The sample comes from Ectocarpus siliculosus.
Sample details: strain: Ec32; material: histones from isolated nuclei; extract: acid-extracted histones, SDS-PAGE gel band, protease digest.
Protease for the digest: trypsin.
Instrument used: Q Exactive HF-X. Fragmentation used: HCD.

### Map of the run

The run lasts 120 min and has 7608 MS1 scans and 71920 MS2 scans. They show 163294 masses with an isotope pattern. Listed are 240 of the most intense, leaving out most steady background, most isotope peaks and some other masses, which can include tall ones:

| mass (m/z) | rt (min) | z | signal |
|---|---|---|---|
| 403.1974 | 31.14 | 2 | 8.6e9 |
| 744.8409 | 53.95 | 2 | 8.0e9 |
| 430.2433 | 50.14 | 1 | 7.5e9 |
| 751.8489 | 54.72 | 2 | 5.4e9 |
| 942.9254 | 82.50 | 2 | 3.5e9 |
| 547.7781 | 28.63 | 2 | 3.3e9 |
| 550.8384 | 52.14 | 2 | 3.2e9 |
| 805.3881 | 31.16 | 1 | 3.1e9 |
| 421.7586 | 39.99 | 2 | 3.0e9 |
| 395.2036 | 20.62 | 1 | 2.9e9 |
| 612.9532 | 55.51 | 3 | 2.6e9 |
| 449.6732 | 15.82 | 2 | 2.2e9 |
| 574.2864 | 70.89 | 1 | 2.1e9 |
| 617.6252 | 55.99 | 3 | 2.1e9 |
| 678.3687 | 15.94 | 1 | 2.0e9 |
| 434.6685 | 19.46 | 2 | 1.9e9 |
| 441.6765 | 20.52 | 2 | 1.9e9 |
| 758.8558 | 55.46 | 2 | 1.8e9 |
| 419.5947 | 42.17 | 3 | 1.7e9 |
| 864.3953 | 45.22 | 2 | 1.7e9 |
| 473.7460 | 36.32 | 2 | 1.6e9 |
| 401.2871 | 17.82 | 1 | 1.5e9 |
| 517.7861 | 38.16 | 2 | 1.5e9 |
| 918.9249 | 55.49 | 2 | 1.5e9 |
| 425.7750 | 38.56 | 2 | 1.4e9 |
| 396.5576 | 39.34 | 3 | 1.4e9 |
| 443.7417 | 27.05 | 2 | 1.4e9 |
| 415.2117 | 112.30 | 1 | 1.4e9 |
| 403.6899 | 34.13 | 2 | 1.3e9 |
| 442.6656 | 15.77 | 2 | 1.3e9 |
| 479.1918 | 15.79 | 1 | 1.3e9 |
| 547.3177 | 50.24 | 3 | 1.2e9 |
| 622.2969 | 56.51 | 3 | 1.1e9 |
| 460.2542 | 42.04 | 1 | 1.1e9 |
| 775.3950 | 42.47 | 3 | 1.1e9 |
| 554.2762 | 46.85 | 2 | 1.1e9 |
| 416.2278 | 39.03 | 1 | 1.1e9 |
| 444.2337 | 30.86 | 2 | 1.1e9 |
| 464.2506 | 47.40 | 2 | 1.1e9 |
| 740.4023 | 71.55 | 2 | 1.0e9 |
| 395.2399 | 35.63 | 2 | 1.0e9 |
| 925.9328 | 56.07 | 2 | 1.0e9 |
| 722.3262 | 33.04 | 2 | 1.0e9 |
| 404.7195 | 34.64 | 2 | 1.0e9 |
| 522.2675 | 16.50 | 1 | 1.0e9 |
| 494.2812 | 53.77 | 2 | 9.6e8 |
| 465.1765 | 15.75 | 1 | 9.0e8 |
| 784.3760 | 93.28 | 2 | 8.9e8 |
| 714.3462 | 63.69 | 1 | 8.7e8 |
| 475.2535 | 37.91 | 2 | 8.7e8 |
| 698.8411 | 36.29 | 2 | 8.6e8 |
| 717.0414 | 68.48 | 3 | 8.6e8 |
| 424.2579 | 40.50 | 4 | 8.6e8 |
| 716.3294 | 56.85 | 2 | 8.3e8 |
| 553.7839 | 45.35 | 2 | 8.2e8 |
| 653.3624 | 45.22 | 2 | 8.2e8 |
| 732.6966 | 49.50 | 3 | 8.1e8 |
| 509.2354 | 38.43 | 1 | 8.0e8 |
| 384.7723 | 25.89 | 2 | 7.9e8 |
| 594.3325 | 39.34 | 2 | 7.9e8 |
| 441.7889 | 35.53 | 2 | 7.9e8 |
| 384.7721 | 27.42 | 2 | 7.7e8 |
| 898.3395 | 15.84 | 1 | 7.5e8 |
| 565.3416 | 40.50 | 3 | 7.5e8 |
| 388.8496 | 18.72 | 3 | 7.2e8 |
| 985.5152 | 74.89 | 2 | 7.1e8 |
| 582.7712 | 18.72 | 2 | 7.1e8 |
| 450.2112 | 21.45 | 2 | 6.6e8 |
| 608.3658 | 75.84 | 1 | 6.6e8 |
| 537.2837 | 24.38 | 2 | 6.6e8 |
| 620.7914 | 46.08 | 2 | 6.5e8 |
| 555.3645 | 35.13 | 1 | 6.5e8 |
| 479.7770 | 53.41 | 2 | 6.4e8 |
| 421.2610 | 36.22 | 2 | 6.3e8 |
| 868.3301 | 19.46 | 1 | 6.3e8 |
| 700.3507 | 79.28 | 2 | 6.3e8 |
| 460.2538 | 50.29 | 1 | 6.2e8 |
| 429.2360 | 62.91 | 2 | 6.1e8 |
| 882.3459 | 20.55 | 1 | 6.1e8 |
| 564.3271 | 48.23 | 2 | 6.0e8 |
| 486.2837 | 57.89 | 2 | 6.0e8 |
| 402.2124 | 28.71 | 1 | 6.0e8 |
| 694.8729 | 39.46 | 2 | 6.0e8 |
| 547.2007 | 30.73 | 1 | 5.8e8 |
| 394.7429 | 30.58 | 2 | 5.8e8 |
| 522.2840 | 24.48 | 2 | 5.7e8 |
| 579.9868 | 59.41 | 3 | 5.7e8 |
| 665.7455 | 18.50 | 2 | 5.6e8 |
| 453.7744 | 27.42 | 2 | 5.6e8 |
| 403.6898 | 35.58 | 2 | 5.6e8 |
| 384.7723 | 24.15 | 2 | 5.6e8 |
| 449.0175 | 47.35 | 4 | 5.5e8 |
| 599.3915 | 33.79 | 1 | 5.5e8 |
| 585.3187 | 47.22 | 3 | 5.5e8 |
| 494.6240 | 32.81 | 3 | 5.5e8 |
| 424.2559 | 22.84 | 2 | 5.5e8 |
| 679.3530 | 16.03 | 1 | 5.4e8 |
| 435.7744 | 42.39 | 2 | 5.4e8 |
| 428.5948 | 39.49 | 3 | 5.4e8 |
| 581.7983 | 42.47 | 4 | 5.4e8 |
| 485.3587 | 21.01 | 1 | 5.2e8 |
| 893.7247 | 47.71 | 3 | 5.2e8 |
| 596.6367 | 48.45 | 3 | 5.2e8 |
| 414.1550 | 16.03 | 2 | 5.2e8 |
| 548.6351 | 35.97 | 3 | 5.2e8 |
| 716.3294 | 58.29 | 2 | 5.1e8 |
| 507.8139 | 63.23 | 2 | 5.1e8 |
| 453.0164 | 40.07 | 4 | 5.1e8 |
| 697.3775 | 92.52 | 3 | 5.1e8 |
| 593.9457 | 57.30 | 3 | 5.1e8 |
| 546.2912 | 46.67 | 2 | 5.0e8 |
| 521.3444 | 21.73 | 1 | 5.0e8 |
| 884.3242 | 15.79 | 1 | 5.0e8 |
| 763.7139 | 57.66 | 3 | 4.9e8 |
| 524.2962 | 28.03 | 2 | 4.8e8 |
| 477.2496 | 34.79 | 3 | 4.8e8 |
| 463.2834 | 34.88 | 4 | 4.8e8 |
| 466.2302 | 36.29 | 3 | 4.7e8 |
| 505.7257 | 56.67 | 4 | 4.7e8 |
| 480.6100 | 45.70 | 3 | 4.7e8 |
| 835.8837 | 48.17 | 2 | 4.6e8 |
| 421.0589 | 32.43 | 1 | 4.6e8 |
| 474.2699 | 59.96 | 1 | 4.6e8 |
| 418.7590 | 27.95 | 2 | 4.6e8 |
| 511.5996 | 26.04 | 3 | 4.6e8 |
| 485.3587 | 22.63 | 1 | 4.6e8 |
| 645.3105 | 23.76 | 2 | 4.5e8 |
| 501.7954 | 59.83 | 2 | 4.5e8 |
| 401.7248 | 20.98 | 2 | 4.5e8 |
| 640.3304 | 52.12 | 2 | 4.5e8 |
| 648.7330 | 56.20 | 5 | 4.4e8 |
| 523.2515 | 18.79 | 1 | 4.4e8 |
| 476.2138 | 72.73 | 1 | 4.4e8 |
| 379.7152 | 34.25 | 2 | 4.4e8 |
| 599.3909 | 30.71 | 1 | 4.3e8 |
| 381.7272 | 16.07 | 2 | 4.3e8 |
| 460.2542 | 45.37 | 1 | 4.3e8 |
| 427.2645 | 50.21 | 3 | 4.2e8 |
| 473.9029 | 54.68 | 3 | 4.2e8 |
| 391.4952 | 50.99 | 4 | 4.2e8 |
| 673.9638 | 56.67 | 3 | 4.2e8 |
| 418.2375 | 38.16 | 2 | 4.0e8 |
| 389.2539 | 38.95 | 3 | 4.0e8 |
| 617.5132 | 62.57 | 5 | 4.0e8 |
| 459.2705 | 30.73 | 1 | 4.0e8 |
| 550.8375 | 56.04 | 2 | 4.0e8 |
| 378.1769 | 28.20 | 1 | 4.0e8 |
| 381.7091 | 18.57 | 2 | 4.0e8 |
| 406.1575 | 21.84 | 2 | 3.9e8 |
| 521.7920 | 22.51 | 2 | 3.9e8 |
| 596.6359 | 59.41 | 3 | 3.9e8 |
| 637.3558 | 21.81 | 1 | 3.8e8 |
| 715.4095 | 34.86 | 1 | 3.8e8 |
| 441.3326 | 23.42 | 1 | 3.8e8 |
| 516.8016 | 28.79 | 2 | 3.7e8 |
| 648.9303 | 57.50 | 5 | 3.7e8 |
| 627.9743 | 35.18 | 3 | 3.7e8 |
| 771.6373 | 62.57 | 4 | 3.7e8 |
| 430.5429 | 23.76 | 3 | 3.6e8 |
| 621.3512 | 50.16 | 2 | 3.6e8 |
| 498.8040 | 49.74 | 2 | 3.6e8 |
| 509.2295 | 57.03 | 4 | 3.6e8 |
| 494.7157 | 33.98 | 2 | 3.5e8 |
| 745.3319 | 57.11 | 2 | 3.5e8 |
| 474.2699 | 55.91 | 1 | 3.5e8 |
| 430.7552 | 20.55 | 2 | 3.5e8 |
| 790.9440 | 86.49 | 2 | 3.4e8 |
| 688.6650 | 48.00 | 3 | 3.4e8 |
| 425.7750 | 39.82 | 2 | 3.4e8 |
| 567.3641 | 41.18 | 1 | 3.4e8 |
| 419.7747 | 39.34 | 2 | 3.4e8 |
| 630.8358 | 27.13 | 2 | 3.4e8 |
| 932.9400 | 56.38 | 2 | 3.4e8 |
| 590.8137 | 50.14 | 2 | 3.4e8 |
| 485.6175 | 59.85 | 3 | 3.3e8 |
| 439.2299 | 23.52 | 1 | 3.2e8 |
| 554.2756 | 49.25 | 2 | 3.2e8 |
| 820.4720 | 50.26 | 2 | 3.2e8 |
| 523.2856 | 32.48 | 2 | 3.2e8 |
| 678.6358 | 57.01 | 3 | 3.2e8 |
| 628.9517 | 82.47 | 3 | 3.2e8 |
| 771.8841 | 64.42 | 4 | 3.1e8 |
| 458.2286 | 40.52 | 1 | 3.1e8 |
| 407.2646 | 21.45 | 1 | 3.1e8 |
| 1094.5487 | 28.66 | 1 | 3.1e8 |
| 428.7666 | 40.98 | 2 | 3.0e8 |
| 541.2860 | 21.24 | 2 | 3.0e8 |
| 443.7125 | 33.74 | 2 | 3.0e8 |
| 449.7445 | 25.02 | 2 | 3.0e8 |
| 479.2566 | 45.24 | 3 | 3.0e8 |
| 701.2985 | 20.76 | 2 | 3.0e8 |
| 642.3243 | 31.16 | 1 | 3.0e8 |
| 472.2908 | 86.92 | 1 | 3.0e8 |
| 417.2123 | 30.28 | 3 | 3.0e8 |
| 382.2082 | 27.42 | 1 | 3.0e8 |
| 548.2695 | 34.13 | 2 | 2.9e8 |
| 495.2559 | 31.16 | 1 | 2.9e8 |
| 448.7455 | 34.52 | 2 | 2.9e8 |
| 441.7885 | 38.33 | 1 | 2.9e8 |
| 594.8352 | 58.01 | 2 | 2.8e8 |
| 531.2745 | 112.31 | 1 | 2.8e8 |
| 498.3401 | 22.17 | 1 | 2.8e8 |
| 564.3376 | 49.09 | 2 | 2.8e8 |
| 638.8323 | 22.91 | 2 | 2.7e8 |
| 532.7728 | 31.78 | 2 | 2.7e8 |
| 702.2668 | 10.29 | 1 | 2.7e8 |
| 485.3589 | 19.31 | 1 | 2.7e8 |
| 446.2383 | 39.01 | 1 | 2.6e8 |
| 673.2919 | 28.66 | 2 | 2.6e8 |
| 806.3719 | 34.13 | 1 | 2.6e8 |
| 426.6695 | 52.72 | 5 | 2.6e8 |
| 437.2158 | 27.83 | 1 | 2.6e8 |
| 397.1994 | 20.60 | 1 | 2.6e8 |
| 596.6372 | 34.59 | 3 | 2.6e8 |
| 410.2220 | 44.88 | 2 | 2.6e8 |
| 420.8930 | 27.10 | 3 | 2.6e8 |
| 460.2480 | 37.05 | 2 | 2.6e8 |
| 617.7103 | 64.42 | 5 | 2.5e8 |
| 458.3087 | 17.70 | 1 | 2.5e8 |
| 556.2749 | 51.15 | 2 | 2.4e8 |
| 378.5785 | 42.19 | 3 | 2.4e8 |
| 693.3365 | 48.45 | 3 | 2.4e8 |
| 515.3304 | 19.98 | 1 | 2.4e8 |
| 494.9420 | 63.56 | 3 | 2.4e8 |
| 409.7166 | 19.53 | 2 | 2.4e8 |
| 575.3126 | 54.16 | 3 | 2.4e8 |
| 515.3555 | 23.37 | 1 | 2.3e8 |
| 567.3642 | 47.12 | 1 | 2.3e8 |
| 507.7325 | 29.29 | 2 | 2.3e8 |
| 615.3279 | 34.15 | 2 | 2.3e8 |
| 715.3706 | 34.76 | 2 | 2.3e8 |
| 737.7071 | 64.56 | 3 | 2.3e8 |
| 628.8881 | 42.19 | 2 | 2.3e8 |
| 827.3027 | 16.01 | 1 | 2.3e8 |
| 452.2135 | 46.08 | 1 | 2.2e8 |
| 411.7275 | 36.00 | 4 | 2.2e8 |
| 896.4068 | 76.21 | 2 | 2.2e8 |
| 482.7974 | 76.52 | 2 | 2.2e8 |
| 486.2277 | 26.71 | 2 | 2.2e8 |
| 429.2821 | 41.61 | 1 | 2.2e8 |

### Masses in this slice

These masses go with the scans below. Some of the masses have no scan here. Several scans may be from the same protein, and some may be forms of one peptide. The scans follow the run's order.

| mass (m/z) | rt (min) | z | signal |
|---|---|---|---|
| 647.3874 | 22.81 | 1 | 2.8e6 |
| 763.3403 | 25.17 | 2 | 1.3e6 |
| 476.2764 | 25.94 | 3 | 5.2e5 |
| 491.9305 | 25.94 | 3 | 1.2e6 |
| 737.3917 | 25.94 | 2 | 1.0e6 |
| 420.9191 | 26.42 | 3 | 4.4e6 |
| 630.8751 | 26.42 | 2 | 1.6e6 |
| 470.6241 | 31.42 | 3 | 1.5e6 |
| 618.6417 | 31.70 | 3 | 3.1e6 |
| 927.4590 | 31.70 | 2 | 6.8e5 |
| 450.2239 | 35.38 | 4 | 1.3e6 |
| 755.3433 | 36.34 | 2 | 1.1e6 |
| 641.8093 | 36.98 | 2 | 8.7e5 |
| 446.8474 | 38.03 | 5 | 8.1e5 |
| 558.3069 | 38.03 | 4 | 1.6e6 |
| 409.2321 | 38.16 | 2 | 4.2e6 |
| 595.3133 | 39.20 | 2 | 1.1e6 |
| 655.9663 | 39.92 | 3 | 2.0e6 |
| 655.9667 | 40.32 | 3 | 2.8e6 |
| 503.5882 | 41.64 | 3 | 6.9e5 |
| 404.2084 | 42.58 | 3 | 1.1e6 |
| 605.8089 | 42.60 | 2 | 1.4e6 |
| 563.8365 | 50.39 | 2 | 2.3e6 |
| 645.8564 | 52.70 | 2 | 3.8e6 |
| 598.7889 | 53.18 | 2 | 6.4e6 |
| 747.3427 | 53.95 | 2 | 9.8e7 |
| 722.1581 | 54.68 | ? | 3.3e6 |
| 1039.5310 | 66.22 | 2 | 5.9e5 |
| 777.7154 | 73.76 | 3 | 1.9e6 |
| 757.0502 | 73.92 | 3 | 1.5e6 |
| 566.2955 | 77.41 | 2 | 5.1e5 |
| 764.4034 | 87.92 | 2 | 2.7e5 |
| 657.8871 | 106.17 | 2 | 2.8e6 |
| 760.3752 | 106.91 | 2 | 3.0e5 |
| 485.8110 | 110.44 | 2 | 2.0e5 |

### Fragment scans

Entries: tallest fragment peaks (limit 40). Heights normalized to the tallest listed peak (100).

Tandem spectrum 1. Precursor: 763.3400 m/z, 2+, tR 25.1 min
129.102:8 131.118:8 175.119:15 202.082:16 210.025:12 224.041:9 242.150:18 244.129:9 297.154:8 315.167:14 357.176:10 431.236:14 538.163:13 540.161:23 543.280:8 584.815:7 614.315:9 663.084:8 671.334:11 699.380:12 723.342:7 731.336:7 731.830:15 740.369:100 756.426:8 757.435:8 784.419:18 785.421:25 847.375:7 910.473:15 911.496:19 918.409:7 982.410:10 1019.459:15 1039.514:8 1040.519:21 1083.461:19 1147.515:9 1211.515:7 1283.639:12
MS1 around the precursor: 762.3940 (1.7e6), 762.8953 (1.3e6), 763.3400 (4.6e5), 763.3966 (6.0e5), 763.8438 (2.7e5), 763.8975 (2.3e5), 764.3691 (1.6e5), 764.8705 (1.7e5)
Assigned peaks: y1 175.119, b2 202.082, b3-H2O 297.154, b3 315.167, y7-CH4SO 847.375, y8-CH4SO 918.409, y8 982.410, y9-CH4SO 1019.459, y9 1083.461, y10-CH4SO 1147.515, y10 1211.515
Hits:
#1 NSLQTAM(ox)NEM(ox)AQR | 90%
From: Uncharacterized protein (Esi_0317_0026, D7FWX5)

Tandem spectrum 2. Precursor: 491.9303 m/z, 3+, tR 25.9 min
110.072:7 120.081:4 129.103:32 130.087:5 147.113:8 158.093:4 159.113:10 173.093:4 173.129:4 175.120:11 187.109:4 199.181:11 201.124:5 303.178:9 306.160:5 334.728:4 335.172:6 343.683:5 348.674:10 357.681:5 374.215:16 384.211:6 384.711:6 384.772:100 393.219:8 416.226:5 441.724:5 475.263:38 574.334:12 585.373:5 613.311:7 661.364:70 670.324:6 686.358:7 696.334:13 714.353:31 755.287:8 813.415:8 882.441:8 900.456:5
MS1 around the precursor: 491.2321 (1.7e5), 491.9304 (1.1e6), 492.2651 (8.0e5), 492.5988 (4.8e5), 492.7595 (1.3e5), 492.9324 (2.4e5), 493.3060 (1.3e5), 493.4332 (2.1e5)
Assigned peaks: a2 129.103, y1-NH3 158.093, internal-VS-CO 159.113, internal-TA 173.093, internal-TV-CO 173.129, y1 175.120, internal-VS 187.109, internal-TV 201.124, y3 303.178, b7-H2O^2 348.674, b7^2 357.681, y4 374.215, b9-H2O^2 441.724, y5 475.263, y6 574.334, b6 613.311, y7 661.364, a7 686.358, b7 714.353, b9-H2O 882.441, b9 900.456
Hits:
#1 VGREGNTVSVTAAGR | 99%
From: Uncharacterized protein (Esi_0009_0011, D8LTK7)

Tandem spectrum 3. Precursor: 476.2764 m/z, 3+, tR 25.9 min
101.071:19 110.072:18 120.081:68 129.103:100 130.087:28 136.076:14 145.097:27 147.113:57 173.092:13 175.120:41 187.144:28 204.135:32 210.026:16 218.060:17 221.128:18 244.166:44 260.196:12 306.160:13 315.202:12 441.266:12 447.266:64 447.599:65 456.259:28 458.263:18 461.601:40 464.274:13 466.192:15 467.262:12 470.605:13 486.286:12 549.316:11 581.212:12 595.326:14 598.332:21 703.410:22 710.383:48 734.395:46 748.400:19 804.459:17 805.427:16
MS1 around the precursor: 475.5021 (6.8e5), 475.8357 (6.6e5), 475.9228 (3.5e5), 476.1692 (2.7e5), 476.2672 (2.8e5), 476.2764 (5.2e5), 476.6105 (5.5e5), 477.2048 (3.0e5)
Assigned peaks: a2 187.144, y4 456.259, y8^2 464.274, precursor-NH3^3 470.605, b8^2 486.286, y5-NH3 595.326, y10-NH3^2 598.332
Hits:
#1 TIRETTIRPPRS | 60%
#2 something else | 40%
From: Uncharacterized protein (Esi_0236_0007, D7FSK8), if the peptide is right

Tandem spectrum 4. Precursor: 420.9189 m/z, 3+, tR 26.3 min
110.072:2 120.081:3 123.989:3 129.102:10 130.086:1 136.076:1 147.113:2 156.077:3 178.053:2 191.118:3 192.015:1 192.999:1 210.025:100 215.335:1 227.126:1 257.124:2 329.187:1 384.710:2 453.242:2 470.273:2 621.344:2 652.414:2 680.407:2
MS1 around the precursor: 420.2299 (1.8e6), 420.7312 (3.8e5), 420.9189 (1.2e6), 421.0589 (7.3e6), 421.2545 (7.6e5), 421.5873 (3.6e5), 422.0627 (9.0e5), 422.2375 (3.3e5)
Assigned peaks: imm(H) 110.072, y1 156.077, y4^2 227.126, y2 257.124, y4 453.242, b4 470.273, a6 652.414, b6 680.407
Hits:
#1 IRAEPLKPVTH | 90%
From: U6 snRNA-associated Sm-like protein LSm8 (Lsm8, D7FKG9)

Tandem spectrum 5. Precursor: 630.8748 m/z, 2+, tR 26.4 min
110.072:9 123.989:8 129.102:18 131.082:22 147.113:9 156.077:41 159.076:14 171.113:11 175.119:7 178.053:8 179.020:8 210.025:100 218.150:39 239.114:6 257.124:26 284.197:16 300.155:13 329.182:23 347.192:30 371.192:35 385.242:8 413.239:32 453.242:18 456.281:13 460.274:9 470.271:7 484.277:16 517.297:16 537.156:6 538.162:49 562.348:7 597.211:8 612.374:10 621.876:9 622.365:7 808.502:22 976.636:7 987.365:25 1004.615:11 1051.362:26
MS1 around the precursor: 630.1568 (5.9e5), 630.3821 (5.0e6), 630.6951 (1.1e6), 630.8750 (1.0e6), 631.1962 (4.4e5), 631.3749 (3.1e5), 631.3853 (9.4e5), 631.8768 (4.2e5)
Same neutral mass as scan 4, at another charge and at about the same time. Recurring here: scan 4's b4, y1, y2 and y4.
Assigned peaks: imm(H) 110.072, y1 156.077, y2-H2O 239.114, y2 257.124, y4 453.242, b4 470.271, precursor-NH3^2 622.365, b7 808.502, b9 1004.615
Hits:
#1 IRAEPLKPVTH | 90%
From: U6 snRNA-associated Sm-like protein LSm8 (Lsm8, D7FKG9)

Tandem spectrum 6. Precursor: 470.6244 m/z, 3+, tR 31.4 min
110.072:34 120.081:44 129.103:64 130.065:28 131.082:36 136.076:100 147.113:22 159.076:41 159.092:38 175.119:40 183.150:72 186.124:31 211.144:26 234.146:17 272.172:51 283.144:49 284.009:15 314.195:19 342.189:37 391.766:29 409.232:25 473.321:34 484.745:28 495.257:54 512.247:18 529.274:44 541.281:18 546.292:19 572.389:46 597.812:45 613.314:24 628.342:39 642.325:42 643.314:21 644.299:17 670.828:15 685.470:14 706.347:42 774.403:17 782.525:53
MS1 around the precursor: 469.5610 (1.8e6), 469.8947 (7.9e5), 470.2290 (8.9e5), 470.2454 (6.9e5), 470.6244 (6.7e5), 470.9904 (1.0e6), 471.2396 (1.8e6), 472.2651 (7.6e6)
Assigned peaks: y1 175.119, y7^2 391.766, y4 473.321, b6-NH3 512.247, b6 529.274, y5 572.389, b7 628.342, y6 685.470, y7 782.525
Hits:
#1 KAGSANVPIVGIKR | 90%
From: Uncharacterized protein (Esi_0009_0011, D8LTK7)

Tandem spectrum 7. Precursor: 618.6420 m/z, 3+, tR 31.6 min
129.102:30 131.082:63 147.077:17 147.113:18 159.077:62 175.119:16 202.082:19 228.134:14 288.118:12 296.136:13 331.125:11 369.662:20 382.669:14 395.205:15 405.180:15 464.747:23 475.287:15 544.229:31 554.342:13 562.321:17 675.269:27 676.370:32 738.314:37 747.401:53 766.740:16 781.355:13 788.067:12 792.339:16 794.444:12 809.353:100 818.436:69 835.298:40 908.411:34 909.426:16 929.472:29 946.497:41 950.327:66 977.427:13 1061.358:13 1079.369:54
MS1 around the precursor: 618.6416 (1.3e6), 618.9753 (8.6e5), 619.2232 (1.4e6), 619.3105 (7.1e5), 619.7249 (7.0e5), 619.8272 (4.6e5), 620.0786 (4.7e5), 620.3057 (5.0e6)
Assigned peaks: y1-H2O 129.102, a2 131.082, y1 147.113, b2 159.077, internal-NS 202.082, internal-VQ 228.134, b3 296.136, b8^2 369.662, b4 395.205, b9^2 405.180, y10-H2O^2 464.747, y5 475.287, y6 562.321, y7 676.370, b8 738.314, y8 747.401, a9 781.355, b9 809.353, y9 818.436, y10-NH3 929.472, y10 946.497
Hits:
#1 GTHVGGNDAVQAANSSGALK | 99%
From: Glutaredoxin (GRX, D8LSE4)

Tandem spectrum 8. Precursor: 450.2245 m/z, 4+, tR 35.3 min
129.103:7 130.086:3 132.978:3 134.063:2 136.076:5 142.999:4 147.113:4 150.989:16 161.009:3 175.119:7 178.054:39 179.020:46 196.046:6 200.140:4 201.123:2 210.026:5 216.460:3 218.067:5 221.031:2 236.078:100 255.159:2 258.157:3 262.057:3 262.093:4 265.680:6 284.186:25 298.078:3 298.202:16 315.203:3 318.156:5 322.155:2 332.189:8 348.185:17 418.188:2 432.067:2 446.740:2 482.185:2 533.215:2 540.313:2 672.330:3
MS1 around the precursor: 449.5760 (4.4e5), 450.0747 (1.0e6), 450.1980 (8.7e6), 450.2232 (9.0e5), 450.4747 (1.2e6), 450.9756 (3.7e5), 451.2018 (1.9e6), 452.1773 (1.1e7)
Assigned peaks: no assignments
Hits: no confident match

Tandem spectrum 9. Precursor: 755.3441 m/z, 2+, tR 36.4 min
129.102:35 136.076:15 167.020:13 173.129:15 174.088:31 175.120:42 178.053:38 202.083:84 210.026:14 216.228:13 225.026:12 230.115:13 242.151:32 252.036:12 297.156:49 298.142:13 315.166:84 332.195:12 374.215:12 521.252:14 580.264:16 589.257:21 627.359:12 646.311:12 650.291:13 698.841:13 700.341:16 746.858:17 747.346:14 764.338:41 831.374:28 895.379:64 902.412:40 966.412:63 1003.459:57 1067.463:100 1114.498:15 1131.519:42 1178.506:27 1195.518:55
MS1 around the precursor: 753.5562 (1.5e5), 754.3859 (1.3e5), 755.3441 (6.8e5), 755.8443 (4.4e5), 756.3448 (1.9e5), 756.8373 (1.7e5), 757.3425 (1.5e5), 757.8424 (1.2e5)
Compared with scan 1, the neutral mass is about 15.99 Da lighter. Shared peaks include scan 1's b2, b3 and y1. Shifted by that mass: scan 1's y8 to 966.412, y9 to 1067.463, y10 to 1195.518.
Assigned peaks: a2 174.088, y1 175.120, b2 202.083, internal-QT 230.115, internal-LQ 242.151, b3-H2O 297.156, b3-NH3 298.142, b3 315.166, y3 374.215, y4 521.252, y10-H2O^2 589.257, y5 650.291, y6-CH4SO 700.341, y6 764.338, y7-CH4SO 831.374, y7 895.379, y8-CH4SO 902.412, y8 966.412, y9-CH4SO 1003.459, y9 1067.463, y10-CH4SO 1131.519, y10-NH3 1178.506, y10 1195.518
Hits:
#1 NSLQTAMNEM(ox)AQR | 99%
From: Uncharacterized protein (Esi_0317_0026, D7FWX5)

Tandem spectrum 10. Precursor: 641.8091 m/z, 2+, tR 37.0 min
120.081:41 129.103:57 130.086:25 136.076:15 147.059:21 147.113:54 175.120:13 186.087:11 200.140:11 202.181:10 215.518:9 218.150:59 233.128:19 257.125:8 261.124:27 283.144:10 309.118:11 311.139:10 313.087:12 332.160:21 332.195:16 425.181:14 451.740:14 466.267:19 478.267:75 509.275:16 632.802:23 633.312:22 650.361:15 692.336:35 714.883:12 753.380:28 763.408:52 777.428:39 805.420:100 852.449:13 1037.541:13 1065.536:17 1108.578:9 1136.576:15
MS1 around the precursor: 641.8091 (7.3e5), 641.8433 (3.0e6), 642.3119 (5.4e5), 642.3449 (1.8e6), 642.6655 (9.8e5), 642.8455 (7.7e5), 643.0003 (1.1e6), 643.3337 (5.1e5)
Assigned peaks: y1-H2O 129.103, y1-NH3 130.086, imm(Y) 136.076, y1 147.113, b2 186.087, b3 257.125, y4 466.267, precursor-H2O^2 632.802, y7 753.380, y8 852.449
Hits:
#1 QGAC(pam)VTADYGVK | 90%
From: Lipocalin/cytosolic fatty-acid binding domain-containing protein (Esi_0053_0039, D8LPQ3)

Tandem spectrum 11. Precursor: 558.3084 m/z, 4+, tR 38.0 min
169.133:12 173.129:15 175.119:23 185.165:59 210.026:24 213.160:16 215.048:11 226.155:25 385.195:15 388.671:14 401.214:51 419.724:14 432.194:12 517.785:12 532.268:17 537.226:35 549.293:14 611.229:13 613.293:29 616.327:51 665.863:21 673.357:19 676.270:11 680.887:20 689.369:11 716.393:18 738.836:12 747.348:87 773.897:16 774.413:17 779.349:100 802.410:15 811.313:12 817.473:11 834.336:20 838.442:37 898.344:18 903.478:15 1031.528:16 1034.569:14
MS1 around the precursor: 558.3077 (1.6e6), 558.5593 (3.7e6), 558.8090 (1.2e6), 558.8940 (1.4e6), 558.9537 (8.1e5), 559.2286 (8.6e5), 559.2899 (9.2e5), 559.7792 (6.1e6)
Assigned peaks: y1 175.119, a2 185.165, b2 213.160, y3 401.214, y7^2 419.724, y9^2 517.785, y5 613.293, y18^3 673.357, y12^2 680.887, y7 838.442, y9 1034.569
Hits:
#1 LVEDGKIDPTKPVPKPDPER | 90%
From: Signal recognition particle subunit SRP72 (Esi_0130_0029, D7FJ93)

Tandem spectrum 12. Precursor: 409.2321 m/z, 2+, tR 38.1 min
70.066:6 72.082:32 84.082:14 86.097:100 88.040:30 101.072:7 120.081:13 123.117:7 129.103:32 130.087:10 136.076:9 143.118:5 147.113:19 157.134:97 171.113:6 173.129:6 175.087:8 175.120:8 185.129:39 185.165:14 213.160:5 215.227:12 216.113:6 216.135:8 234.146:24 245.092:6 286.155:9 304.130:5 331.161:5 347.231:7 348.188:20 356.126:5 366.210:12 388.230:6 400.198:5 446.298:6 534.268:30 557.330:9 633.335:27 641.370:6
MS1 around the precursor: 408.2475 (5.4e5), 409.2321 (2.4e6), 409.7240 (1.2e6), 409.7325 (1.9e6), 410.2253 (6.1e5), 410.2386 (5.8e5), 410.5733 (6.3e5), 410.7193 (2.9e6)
Assigned peaks: imm(V) 72.082, imm(K-NH3) 84.082, imm(L/I) 86.097, y1-H2O 129.103, y1-NH3 130.087, y1 147.113, a2 157.134, b2 185.129, internal-LV-CO 185.165, internal-LV 213.160, y2-H2O 216.135, y2 234.146, internal-VW 286.155, y3-NH3 331.161, y3 348.188, internal-VWN 400.198, y4 534.268, y5 633.335
Hits:
#1 ALVWNSK | 99%
From: Uncharacterized protein (Esi_0009_0011, D8LTK7)

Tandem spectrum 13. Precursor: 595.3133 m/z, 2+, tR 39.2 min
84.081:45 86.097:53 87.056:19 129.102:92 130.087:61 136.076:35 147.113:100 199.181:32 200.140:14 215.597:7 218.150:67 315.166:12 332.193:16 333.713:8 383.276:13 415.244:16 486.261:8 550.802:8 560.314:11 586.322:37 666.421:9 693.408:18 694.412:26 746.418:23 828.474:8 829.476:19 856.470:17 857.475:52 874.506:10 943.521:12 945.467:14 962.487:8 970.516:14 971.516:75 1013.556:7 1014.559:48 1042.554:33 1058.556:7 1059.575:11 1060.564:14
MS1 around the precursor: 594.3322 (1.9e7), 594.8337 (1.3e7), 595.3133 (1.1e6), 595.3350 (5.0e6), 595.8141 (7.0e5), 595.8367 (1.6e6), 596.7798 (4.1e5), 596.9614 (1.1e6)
Assigned peaks: imm(L/I) 86.097, imm(N) 87.056, y5 560.314, y7 746.418
Hits:
#1 ADGSLSVVNTAR | 60%
#2 KATNAPSSTANK | 15%
#3 something else | 25%
The fragments do not clearly separate these candidates.
From: Lipocalin/cytosolic fatty-acid binding domain-containing protein (Esi_0053_0039, D8LPQ3), if the peptide is right

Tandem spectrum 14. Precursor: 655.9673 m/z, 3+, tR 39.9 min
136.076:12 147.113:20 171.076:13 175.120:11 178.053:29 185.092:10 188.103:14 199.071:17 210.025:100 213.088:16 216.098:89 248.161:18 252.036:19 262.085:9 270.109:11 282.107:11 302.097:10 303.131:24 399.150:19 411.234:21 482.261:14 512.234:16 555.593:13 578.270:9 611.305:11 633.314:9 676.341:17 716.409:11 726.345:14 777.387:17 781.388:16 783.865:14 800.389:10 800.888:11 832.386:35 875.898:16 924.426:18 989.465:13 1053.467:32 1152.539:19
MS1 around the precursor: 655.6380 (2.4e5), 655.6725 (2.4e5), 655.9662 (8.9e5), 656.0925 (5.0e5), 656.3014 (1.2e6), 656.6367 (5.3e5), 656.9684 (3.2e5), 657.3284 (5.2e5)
Assigned peaks: imm(Y) 136.076, y1 147.113, internal-SP 185.092, a2 188.103, b2-NH3 199.071, internal-PD 213.088, b2 216.098, y2 248.161, internal-PDG 270.109, internal-DGE 302.097, b3 303.131, internal-PDGE 399.150, y4 482.261, internal-PDGEL 512.234, internal-PDGELV 611.305, y11^2 633.314, y6 676.341, y13^2 726.345, y7 777.387, y14^2 783.865, y15-CH4SO^2 800.389, y15-CH4SO^2+i 800.888, y15^2 832.386, y16^2 875.898, y8 924.426, y9-CH4SO 989.465, y9 1053.467, y10 1152.539
Hits:
#1 TNSPDGELVEM(ox)TGHAYTK | 99%
From: Lipocalin/cytosolic fatty-acid binding domain-containing protein (Esi_0053_0039, D8LPQ3)

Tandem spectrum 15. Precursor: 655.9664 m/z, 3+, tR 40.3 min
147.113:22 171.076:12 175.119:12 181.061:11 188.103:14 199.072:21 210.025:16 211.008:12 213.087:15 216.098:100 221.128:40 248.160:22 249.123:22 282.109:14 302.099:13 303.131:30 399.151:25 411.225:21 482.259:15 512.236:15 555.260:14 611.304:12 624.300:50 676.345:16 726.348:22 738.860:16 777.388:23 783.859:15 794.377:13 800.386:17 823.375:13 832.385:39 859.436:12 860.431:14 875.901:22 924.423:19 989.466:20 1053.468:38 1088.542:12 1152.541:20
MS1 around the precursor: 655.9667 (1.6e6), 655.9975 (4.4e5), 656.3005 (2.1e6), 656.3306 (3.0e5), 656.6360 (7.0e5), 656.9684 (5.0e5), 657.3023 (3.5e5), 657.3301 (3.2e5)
Same precursor as scan 14 and at about the same time. Shared peaks include scan 14's y7, y8, y9, y10, y13^2, y14^2, y15^2 and y16^2.
Assigned peaks: y1 147.113, a2 188.103, b2-NH3 199.072, internal-PD 213.087, b2 216.098, y2 248.160, internal-DGE 302.099, b3 303.131, internal-PDGE 399.151, y3 411.225, y4 482.259, internal-PDGEL 512.236, y15^3 555.260, internal-PDGELV 611.304, y6 676.345, y13^2 726.348, y7 777.388, y14^2 783.859, y15-CH4SO^2 800.386, y15-H2O^2 823.375, y15^2 832.385, y8-CH4SO 860.431, y16^2 875.901, y8 924.423, y9-CH4SO 989.466, y9 1053.468, y10-CH4SO 1088.542, y10 1152.541
Hits:
#1 TNSPDGELVEM(ox)TGHAYTK | 99%
From: Lipocalin/cytosolic fatty-acid binding domain-containing protein (Esi_0053_0039, D8LPQ3)

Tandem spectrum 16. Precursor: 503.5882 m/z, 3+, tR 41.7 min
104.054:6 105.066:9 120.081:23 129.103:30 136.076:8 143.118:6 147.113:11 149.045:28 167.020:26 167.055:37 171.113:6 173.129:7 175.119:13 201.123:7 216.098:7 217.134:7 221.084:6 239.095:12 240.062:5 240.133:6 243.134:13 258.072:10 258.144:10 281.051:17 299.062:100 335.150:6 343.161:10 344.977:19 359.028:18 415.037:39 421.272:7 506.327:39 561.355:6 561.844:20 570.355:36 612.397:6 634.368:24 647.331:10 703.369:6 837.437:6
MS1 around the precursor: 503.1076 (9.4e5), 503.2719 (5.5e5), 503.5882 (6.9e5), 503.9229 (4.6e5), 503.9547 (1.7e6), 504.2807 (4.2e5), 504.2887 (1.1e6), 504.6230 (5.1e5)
Assigned peaks: no assignments
Hits: no peptide assigned

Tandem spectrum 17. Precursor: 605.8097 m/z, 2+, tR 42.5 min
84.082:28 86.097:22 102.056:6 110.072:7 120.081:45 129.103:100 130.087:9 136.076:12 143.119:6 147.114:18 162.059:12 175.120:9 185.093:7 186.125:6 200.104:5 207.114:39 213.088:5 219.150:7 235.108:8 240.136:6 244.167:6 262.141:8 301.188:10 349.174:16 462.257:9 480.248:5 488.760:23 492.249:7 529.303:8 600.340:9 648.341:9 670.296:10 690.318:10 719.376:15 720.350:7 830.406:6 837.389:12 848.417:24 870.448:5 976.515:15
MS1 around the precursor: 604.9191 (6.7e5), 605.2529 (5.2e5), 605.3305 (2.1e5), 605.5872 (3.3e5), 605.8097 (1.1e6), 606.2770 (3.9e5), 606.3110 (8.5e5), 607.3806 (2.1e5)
Assigned peaks: imm(K-NH3) 84.082, imm(L/I) 86.097, imm(E) 102.056, imm(F) 120.081, y1-H2O 129.103, y1-NH3 130.087, y1 147.114, a2 207.114, b2 235.108, y2 262.141, y3 349.174, y4 462.257, y8-NH3^2 480.248, y8^2 488.760, b4 492.249, y5 648.341, y6 719.376, y7-H2O 830.406, y7 848.417, y8 976.515
Hits:
#1 SFKEAWLSDK | 99%
From: Uncharacterized protein (Esi_0236_0007, D7FSK8)

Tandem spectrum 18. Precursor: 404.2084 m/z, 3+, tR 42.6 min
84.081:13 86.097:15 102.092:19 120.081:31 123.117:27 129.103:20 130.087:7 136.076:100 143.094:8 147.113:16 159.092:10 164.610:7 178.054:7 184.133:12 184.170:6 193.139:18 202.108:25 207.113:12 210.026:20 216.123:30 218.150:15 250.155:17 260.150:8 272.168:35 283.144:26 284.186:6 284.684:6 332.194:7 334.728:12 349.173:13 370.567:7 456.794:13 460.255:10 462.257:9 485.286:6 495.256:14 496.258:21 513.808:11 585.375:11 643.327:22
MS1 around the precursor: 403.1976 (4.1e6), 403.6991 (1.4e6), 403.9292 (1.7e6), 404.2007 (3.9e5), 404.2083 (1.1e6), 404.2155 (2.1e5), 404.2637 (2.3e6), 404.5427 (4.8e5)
Same neutral mass as scan 17, at another charge and at about the same time. Shared peaks include that scan's y1, y3 and y4.
Assigned peaks: imm(K-NH3) 84.081, imm(L/I) 86.097, imm(F) 120.081, y1-H2O 129.103, y1-NH3 130.087, y1 147.113, imm(W) 159.092, a2 207.113, y3 349.173, y4 462.257
Hits:
#1 SFKEAWLSDK | 90%
From: Uncharacterized protein (Esi_0236_0007, D7FSK8)

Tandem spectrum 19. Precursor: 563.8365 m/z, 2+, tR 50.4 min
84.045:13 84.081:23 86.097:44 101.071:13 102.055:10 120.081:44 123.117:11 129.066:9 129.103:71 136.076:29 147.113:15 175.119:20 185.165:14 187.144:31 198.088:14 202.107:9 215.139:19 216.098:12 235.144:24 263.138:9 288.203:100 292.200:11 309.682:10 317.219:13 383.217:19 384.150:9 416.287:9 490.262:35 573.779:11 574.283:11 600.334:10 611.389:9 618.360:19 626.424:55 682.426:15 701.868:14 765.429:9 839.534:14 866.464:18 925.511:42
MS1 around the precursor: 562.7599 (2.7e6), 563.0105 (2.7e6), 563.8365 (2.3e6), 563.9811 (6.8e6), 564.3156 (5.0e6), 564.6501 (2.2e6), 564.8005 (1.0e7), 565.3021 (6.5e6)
Assigned peaks: imm(K-NH3) 84.081, imm(L/I) 86.097, a2 101.071, b2 129.066, y1-H2O 129.103, y1 147.113, b3-H2O 198.088, b3 216.098, y3 317.219, b5-NH3 384.150, y4 416.287, y6 626.424, y8 839.534
Hits:
#1 AGSANVPIVGIK with an M+1 precursor | 99%
From: Uncharacterized protein (Esi_0009_0011, D8LTK7)

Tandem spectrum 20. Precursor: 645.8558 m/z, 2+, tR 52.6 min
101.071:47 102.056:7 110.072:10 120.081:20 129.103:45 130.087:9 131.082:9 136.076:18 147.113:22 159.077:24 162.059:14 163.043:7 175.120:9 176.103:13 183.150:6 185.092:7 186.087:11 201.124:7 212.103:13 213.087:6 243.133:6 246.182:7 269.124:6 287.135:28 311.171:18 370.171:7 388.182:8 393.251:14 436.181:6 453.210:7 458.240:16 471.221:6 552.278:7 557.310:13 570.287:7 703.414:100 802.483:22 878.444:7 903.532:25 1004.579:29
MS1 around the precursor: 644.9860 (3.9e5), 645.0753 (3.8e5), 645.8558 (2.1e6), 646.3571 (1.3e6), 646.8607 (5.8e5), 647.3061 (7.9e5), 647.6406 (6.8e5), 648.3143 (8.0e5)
Assigned peaks: imm(Q) 101.071, imm(F) 120.081, y1-H2O 129.103, y1-NH3 130.087, a2 131.082, y1 147.113, b2 159.077, internal-GQ 186.087, internal-TV 201.124, internal-PN 212.103, y2 246.182, b3-H2O 269.124, b3 287.135, internal-VPN 311.171, b4-H2O 370.171, b4 388.182, y3 393.251, internal-PNVF 458.240, b5-H2O 471.221, internal-PNVFV 557.310, b6-H2O 570.287, y6 703.414, y7 802.483, y8 903.532, y9 1004.579
Hits:
#1 TGQTTVPNVFVK | 99%
From: Glutaredoxin (GRX, D8LSE4)

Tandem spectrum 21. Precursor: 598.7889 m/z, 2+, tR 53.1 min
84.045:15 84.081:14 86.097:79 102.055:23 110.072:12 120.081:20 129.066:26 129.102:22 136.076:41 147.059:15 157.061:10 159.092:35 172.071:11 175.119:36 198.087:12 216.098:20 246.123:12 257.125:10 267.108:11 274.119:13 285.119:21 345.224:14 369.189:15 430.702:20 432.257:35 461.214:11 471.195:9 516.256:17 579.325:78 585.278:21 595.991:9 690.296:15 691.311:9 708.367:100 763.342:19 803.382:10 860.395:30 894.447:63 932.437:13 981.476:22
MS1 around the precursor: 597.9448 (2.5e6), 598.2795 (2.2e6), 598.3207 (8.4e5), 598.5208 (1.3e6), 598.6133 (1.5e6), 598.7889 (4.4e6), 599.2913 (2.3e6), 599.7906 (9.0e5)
Assigned peaks: imm(E-H2O) 84.045, imm(E) 102.055, imm(F) 120.081, b2 129.066, imm(W) 159.092, y1 175.119, b3-H2O 198.087, b3 216.098, internal-SW-CO 246.123, internal-SW 274.119, b4-H2O 285.119, y3 345.224, y4 432.257, b5-H2O 471.195, y5 579.325, y6 708.367, y7 894.447, y8 981.476
Hits:
#1 AGSSWEFSAVR | 99%
From: Uncharacterized protein (Esi_0317_0026, D7FWX5)

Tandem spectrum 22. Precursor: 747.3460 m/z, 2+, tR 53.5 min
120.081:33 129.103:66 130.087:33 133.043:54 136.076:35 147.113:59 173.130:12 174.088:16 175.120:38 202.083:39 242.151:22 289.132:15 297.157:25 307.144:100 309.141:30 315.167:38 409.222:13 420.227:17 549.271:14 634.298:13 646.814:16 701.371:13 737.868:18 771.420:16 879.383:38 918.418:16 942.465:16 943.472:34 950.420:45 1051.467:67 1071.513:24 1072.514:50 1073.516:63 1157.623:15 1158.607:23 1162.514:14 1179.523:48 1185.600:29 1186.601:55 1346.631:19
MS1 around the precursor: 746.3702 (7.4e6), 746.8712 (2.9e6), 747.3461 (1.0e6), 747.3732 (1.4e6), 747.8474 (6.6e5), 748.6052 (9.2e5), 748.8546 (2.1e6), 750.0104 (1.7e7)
Compared with scan 9, the neutral mass is about 16.00 Da lighter. Recurring here: that scan's b2, b3 and y1. Shifted by that mass: that scan's y5 to 634.298, y7 to 879.383, y8 to 950.420, y9 to 1051.467, y10 to 1179.523.
Assigned peaks: a2 174.088, y1 175.120, b2 202.083, b3-H2O 297.157, b3 315.167, y5 634.298, y11^2 646.814, y7 879.383, y8 950.420, y9 1051.467, y10 1179.523
Hits:
#1 NSLQTAMNEMAQR | 99%
From: Uncharacterized protein (Esi_0317_0026, D7FWX5)

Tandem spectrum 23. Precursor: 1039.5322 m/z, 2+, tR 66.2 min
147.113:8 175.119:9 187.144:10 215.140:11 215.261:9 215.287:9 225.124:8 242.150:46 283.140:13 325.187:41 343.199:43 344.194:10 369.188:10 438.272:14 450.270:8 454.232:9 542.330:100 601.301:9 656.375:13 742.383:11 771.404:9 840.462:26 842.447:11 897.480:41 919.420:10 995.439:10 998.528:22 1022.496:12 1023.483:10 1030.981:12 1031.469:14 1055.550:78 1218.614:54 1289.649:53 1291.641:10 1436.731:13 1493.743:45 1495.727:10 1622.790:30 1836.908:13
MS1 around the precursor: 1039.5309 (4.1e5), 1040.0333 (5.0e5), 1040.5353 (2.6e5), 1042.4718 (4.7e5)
Assigned peaks: y1 147.113, internal-TI-CO 187.144, internal-TI 215.140, b2-NH3 225.124, b2 242.150, internal-PGQ 283.140, b3-H2O 325.187, b3 343.199, b4-H2O 438.272, y5 542.330, y12-NH3^2 601.301, y6 656.375, b7-H2O 771.404, y8 840.462, b8-H2O 842.447, y9 897.480, y10 998.528, y11 1055.550, y12 1218.614, y13 1289.649, y14 1436.731, y15 1493.743, y16 1622.790, y18 1836.908
Hits:
#1 LQTIEGFAYGTGPSNPGQLK | 99%
From: Lipocalin/cytosolic fatty-acid binding domain-containing protein (Esi_0053_0039, D8LPQ3)

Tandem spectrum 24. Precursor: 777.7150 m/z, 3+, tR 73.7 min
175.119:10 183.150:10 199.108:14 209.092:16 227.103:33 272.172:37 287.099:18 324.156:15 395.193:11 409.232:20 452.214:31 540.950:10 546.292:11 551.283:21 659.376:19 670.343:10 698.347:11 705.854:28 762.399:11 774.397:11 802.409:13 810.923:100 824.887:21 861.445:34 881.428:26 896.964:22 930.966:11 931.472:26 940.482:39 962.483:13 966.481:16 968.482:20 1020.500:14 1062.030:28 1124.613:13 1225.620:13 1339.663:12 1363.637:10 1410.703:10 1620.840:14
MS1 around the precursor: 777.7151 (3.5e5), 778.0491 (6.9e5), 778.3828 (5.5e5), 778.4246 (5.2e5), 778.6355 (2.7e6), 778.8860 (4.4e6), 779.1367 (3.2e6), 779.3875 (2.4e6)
Assigned peaks: y1 175.119, b3 287.099, y10-H2O^2 551.283, y15^2 824.887, y16^2 881.428, y17^2 930.966, y18^2 966.481, y9 1020.500, y12 1363.637
Hits:
#1 GDNIAVIGEVDEVEDASKDLSR | 90%
From: U6 snRNA-associated Sm-like protein LSm8 (Lsm8, D7FKG9)

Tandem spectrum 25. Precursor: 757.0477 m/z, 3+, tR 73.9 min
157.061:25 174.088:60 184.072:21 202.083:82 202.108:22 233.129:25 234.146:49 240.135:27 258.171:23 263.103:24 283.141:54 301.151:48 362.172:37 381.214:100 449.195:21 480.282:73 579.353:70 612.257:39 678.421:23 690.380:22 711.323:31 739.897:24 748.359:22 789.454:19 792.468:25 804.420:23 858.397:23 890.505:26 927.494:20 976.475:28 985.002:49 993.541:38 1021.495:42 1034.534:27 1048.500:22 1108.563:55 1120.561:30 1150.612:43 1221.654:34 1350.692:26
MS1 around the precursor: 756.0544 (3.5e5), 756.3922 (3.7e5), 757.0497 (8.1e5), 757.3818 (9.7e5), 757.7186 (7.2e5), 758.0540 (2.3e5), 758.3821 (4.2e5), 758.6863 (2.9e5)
Assigned peaks: a2 174.088, b2-H2O 184.072, b2 202.083, y2 234.146, internal-DF 263.103, b3-H2O 283.141, b3 301.151, internal-VDF 362.172, y3 381.214, y4 480.282, y5 579.353, y6 678.421, y13^2 739.897, y7 792.468, y14^2 804.420, y16^2 927.494, y17^2 985.002, y9 993.541, y18^2 1034.534, b9 1048.500, y10 1108.563, y11 1221.654, y12 1350.692
Hits:
#1 NSVDFVEKEIDSNNVVVFSK | 99%
From: Glutaredoxin (GRX, D8LSE4)

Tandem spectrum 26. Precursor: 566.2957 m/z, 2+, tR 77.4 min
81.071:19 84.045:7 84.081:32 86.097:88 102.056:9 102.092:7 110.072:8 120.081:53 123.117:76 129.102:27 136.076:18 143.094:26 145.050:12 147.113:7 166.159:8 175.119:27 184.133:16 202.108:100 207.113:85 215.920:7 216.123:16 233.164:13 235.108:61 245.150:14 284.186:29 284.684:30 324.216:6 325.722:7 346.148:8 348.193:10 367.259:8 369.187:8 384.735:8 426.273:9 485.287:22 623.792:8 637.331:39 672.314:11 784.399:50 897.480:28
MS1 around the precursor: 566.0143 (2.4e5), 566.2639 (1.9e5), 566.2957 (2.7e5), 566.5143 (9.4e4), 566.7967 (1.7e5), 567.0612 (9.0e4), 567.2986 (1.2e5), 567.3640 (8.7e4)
Assigned peaks: imm(E-H2O) 84.045, imm(L/I) 86.097, imm(E) 102.056, imm(F) 120.081, imm(Y) 136.076, y1 175.119, a2 207.113, b2 235.108, b3 348.193, y5 637.331, y6 784.399, y7 897.480
Hits:
#1 SFLFGYLER | 99%
From: ubiquitinyl hydrolase 1 (Esi_0095_0044, D8LU52)

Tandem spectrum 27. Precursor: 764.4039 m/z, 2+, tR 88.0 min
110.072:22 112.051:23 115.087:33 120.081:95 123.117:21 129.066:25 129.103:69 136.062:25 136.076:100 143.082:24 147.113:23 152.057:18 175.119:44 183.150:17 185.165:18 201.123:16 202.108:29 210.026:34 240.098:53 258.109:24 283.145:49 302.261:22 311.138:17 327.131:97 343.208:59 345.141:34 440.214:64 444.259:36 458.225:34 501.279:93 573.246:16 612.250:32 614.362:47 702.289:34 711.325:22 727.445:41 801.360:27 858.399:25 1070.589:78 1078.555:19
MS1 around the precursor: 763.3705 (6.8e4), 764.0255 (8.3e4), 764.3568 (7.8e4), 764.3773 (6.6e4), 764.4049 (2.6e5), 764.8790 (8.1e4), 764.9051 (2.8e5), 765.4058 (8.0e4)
Assigned peaks: y1 175.119, internal-SI 201.123, b2-H2O 240.098, b2 258.109, b3-H2O 327.131, y3 343.208, b3 345.141, b4-H2O 440.214, y4 444.259, b4 458.225, y5 501.279, b5 573.246, y6 614.362, b6 702.289, y7 727.445, b7 801.360, y10 1070.589
Hits:
#1 (ac)-SQSIDEVLLGTPAR | 99%
From: HRDC domain-containing protein (Esi_0006_0068, D8LQE8)

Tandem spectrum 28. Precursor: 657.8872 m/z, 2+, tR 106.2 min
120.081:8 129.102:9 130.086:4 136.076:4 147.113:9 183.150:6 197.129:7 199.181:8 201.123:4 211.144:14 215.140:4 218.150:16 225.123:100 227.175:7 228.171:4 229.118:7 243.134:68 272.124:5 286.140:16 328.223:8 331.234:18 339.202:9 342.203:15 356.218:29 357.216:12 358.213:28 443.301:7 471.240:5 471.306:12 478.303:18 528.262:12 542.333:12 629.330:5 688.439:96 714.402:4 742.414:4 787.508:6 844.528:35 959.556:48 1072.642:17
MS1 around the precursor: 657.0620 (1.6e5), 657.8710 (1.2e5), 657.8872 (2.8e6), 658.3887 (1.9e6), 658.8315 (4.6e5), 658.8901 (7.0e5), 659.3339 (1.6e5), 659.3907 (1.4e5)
Assigned peaks: imm(F) 120.081, y1-H2O 129.102, y1-NH3 130.086, y1 147.113, internal-PL-CO 183.150, internal-VP 197.129, internal-IL-CO 199.181, y2-NH3 201.123, internal-PL 211.144, a2 215.140, y2 218.150, b2-H2O 225.123, internal-IL 227.175, internal-LD 229.118, b2 243.134, internal-DGV 272.124, internal-LDG 286.140, a3 328.223, y3 331.234, internal-ILD 342.203, b3 356.218, internal-PLF 358.213, b4 471.240, y4 478.303, b5 528.262, internal-PLFLA 542.333, y6 688.439, y7 787.508, y8 844.528, y9 959.556, y10 1072.642
Hits:
#1 (ac)-SILDGVPLFLAK | 99%
From: Thioredoxin domain-containing protein (Esi_0173_0040, D7FN25)

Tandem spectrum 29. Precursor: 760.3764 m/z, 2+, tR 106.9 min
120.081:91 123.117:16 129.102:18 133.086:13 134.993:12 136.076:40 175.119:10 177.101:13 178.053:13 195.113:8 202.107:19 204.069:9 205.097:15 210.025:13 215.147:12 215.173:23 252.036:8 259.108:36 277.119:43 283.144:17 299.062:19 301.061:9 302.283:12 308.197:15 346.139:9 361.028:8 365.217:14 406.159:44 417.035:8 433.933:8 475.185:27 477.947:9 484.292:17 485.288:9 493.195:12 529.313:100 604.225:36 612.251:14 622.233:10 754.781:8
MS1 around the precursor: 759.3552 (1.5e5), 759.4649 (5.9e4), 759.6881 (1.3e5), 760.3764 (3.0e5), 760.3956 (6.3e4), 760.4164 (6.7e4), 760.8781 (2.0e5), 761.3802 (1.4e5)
Assigned peaks: no assignments
Hits: unidentified

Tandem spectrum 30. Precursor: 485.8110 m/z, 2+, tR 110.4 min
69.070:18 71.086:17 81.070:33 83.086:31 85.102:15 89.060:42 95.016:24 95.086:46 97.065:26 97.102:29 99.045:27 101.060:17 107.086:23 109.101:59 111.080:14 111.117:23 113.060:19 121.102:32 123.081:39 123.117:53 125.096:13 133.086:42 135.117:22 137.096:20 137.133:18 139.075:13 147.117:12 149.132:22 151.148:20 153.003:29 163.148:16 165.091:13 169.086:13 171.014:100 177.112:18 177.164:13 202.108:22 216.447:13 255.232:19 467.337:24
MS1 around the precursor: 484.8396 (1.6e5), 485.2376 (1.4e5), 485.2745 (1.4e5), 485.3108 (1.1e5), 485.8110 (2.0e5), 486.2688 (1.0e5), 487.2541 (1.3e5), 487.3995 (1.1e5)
Assigned peaks: no assignments
Hits: none found

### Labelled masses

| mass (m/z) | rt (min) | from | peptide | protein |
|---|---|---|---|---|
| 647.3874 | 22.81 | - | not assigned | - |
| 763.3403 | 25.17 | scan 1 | NSLQTAM(ox)NEM(ox)AQR | Uncharacterized protein (D7FWX5) |
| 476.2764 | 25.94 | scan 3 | TIRETTIRPPRS (uncertain) | Uncharacterized protein (D7FSK8), if the peptide is right |
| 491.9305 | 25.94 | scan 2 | VGREGNTVSVTAAGR | Uncharacterized protein (D8LTK7) |
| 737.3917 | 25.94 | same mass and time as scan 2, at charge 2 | VGREGNTVSVTAAGR | Uncharacterized protein (D8LTK7) |
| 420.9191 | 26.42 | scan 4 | IRAEPLKPVTH | Lsm8 |
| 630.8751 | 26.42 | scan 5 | IRAEPLKPVTH | Lsm8 |
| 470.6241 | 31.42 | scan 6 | KAGSANVPIVGIKR | Uncharacterized protein (D8LTK7) |
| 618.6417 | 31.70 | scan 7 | GTHVGGNDAVQAANSSGALK | GRX |
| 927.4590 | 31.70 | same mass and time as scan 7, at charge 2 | GTHVGGNDAVQAANSSGALK | GRX |
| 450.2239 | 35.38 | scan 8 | not assigned | - |
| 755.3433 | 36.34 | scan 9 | NSLQTAMNEM(ox)AQR | Uncharacterized protein (D7FWX5) |
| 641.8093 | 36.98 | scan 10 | QGAC(pam)VTADYGVK | Lipocalin/cytosolic fatty-acid binding domain-containing protein (D8LPQ3) |
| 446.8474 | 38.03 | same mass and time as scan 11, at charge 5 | LVEDGKIDPTKPVPKPDPER | Signal recognition particle subunit SRP72 (D7FJ93) |
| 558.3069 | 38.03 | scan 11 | LVEDGKIDPTKPVPKPDPER | Signal recognition particle subunit SRP72 (D7FJ93) |
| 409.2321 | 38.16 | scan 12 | ALVWNSK | Uncharacterized protein (D8LTK7) |
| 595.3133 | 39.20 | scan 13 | ADGSLSVVNTAR (uncertain) | Lipocalin/cytosolic fatty-acid binding domain-containing protein (D8LPQ3), if the peptide is right |
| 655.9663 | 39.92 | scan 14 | TNSPDGELVEM(ox)TGHAYTK | Lipocalin/cytosolic fatty-acid binding domain-containing protein (D8LPQ3) |
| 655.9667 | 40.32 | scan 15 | TNSPDGELVEM(ox)TGHAYTK | Lipocalin/cytosolic fatty-acid binding domain-containing protein (D8LPQ3) |
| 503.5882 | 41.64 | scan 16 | not assigned | - |
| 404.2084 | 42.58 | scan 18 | SFKEAWLSDK | Uncharacterized protein (D7FSK8) |
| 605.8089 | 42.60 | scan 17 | SFKEAWLSDK | Uncharacterized protein (D7FSK8) |
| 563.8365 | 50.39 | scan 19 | AGSANVPIVGIK with an M+1 precursor | Uncharacterized protein (D8LTK7) |
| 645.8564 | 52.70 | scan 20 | TGQTTVPNVFVK | GRX |
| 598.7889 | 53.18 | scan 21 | AGSSWEFSAVR | Uncharacterized protein (D7FWX5) |
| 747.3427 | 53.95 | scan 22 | NSLQTAMNEMAQR | Uncharacterized protein (D7FWX5) |
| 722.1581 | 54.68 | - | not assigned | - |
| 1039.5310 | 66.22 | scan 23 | LQTIEGFAYGTGPSNPGQLK | Lipocalin/cytosolic fatty-acid binding domain-containing protein (D8LPQ3) |
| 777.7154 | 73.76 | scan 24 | GDNIAVIGEVDEVEDASKDLSR | Lsm8 |
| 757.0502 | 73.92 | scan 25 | NSVDFVEKEIDSNNVVVFSK | GRX |
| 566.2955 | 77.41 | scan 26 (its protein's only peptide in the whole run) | SFLFGYLER | ubiquitinyl hydrolase 1 (D8LU52) (rests on one peptide) |
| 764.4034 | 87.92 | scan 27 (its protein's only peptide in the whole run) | (ac)-SQSIDEVLLGTPAR | HRDC domain-containing protein (D8LQE8) (rests on one peptide) |
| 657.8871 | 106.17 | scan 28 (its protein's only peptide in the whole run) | (ac)-SILDGVPLFLAK | Thioredoxin domain-containing protein (D7FN25) (rests on one peptide) |
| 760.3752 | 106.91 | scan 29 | not assigned | - |
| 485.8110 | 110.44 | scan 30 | not assigned | - |

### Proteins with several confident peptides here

- Scans 1, 9, 21 and 22: 2 peptides of Uncharacterized protein (Esi_0317_0026, D7FWX5). These scans cover residues 159-182 of its 287 residues.
- Scans 2, 6, 12 and 19: 4 peptides of Uncharacterized protein (Esi_0009_0011, D8LTK7). These scans cover residues 412-418 and 423-451 of its 468 residues.
- Scans 4, 5 and 24: 2 peptides of U6 snRNA-associated Sm-like protein LSm8 (Lsm8, D7FKG9). These scans cover residues 87-119 of its 119 residues.
- Scans 7, 20 and 25: 3 peptides of Glutaredoxin (GRX, D8LSE4). These scans cover residues 58-77 and 119-150 of its 155 residues.
- Scans 10, 14, 15 and 23: 3 peptides of Lipocalin/cytosolic fatty-acid binding domain-containing protein (Esi_0053_0039, D8LPQ3). These scans cover residues 79-98, 289-300 and 313-330 of its 594 residues. Scan 13 may belong here too.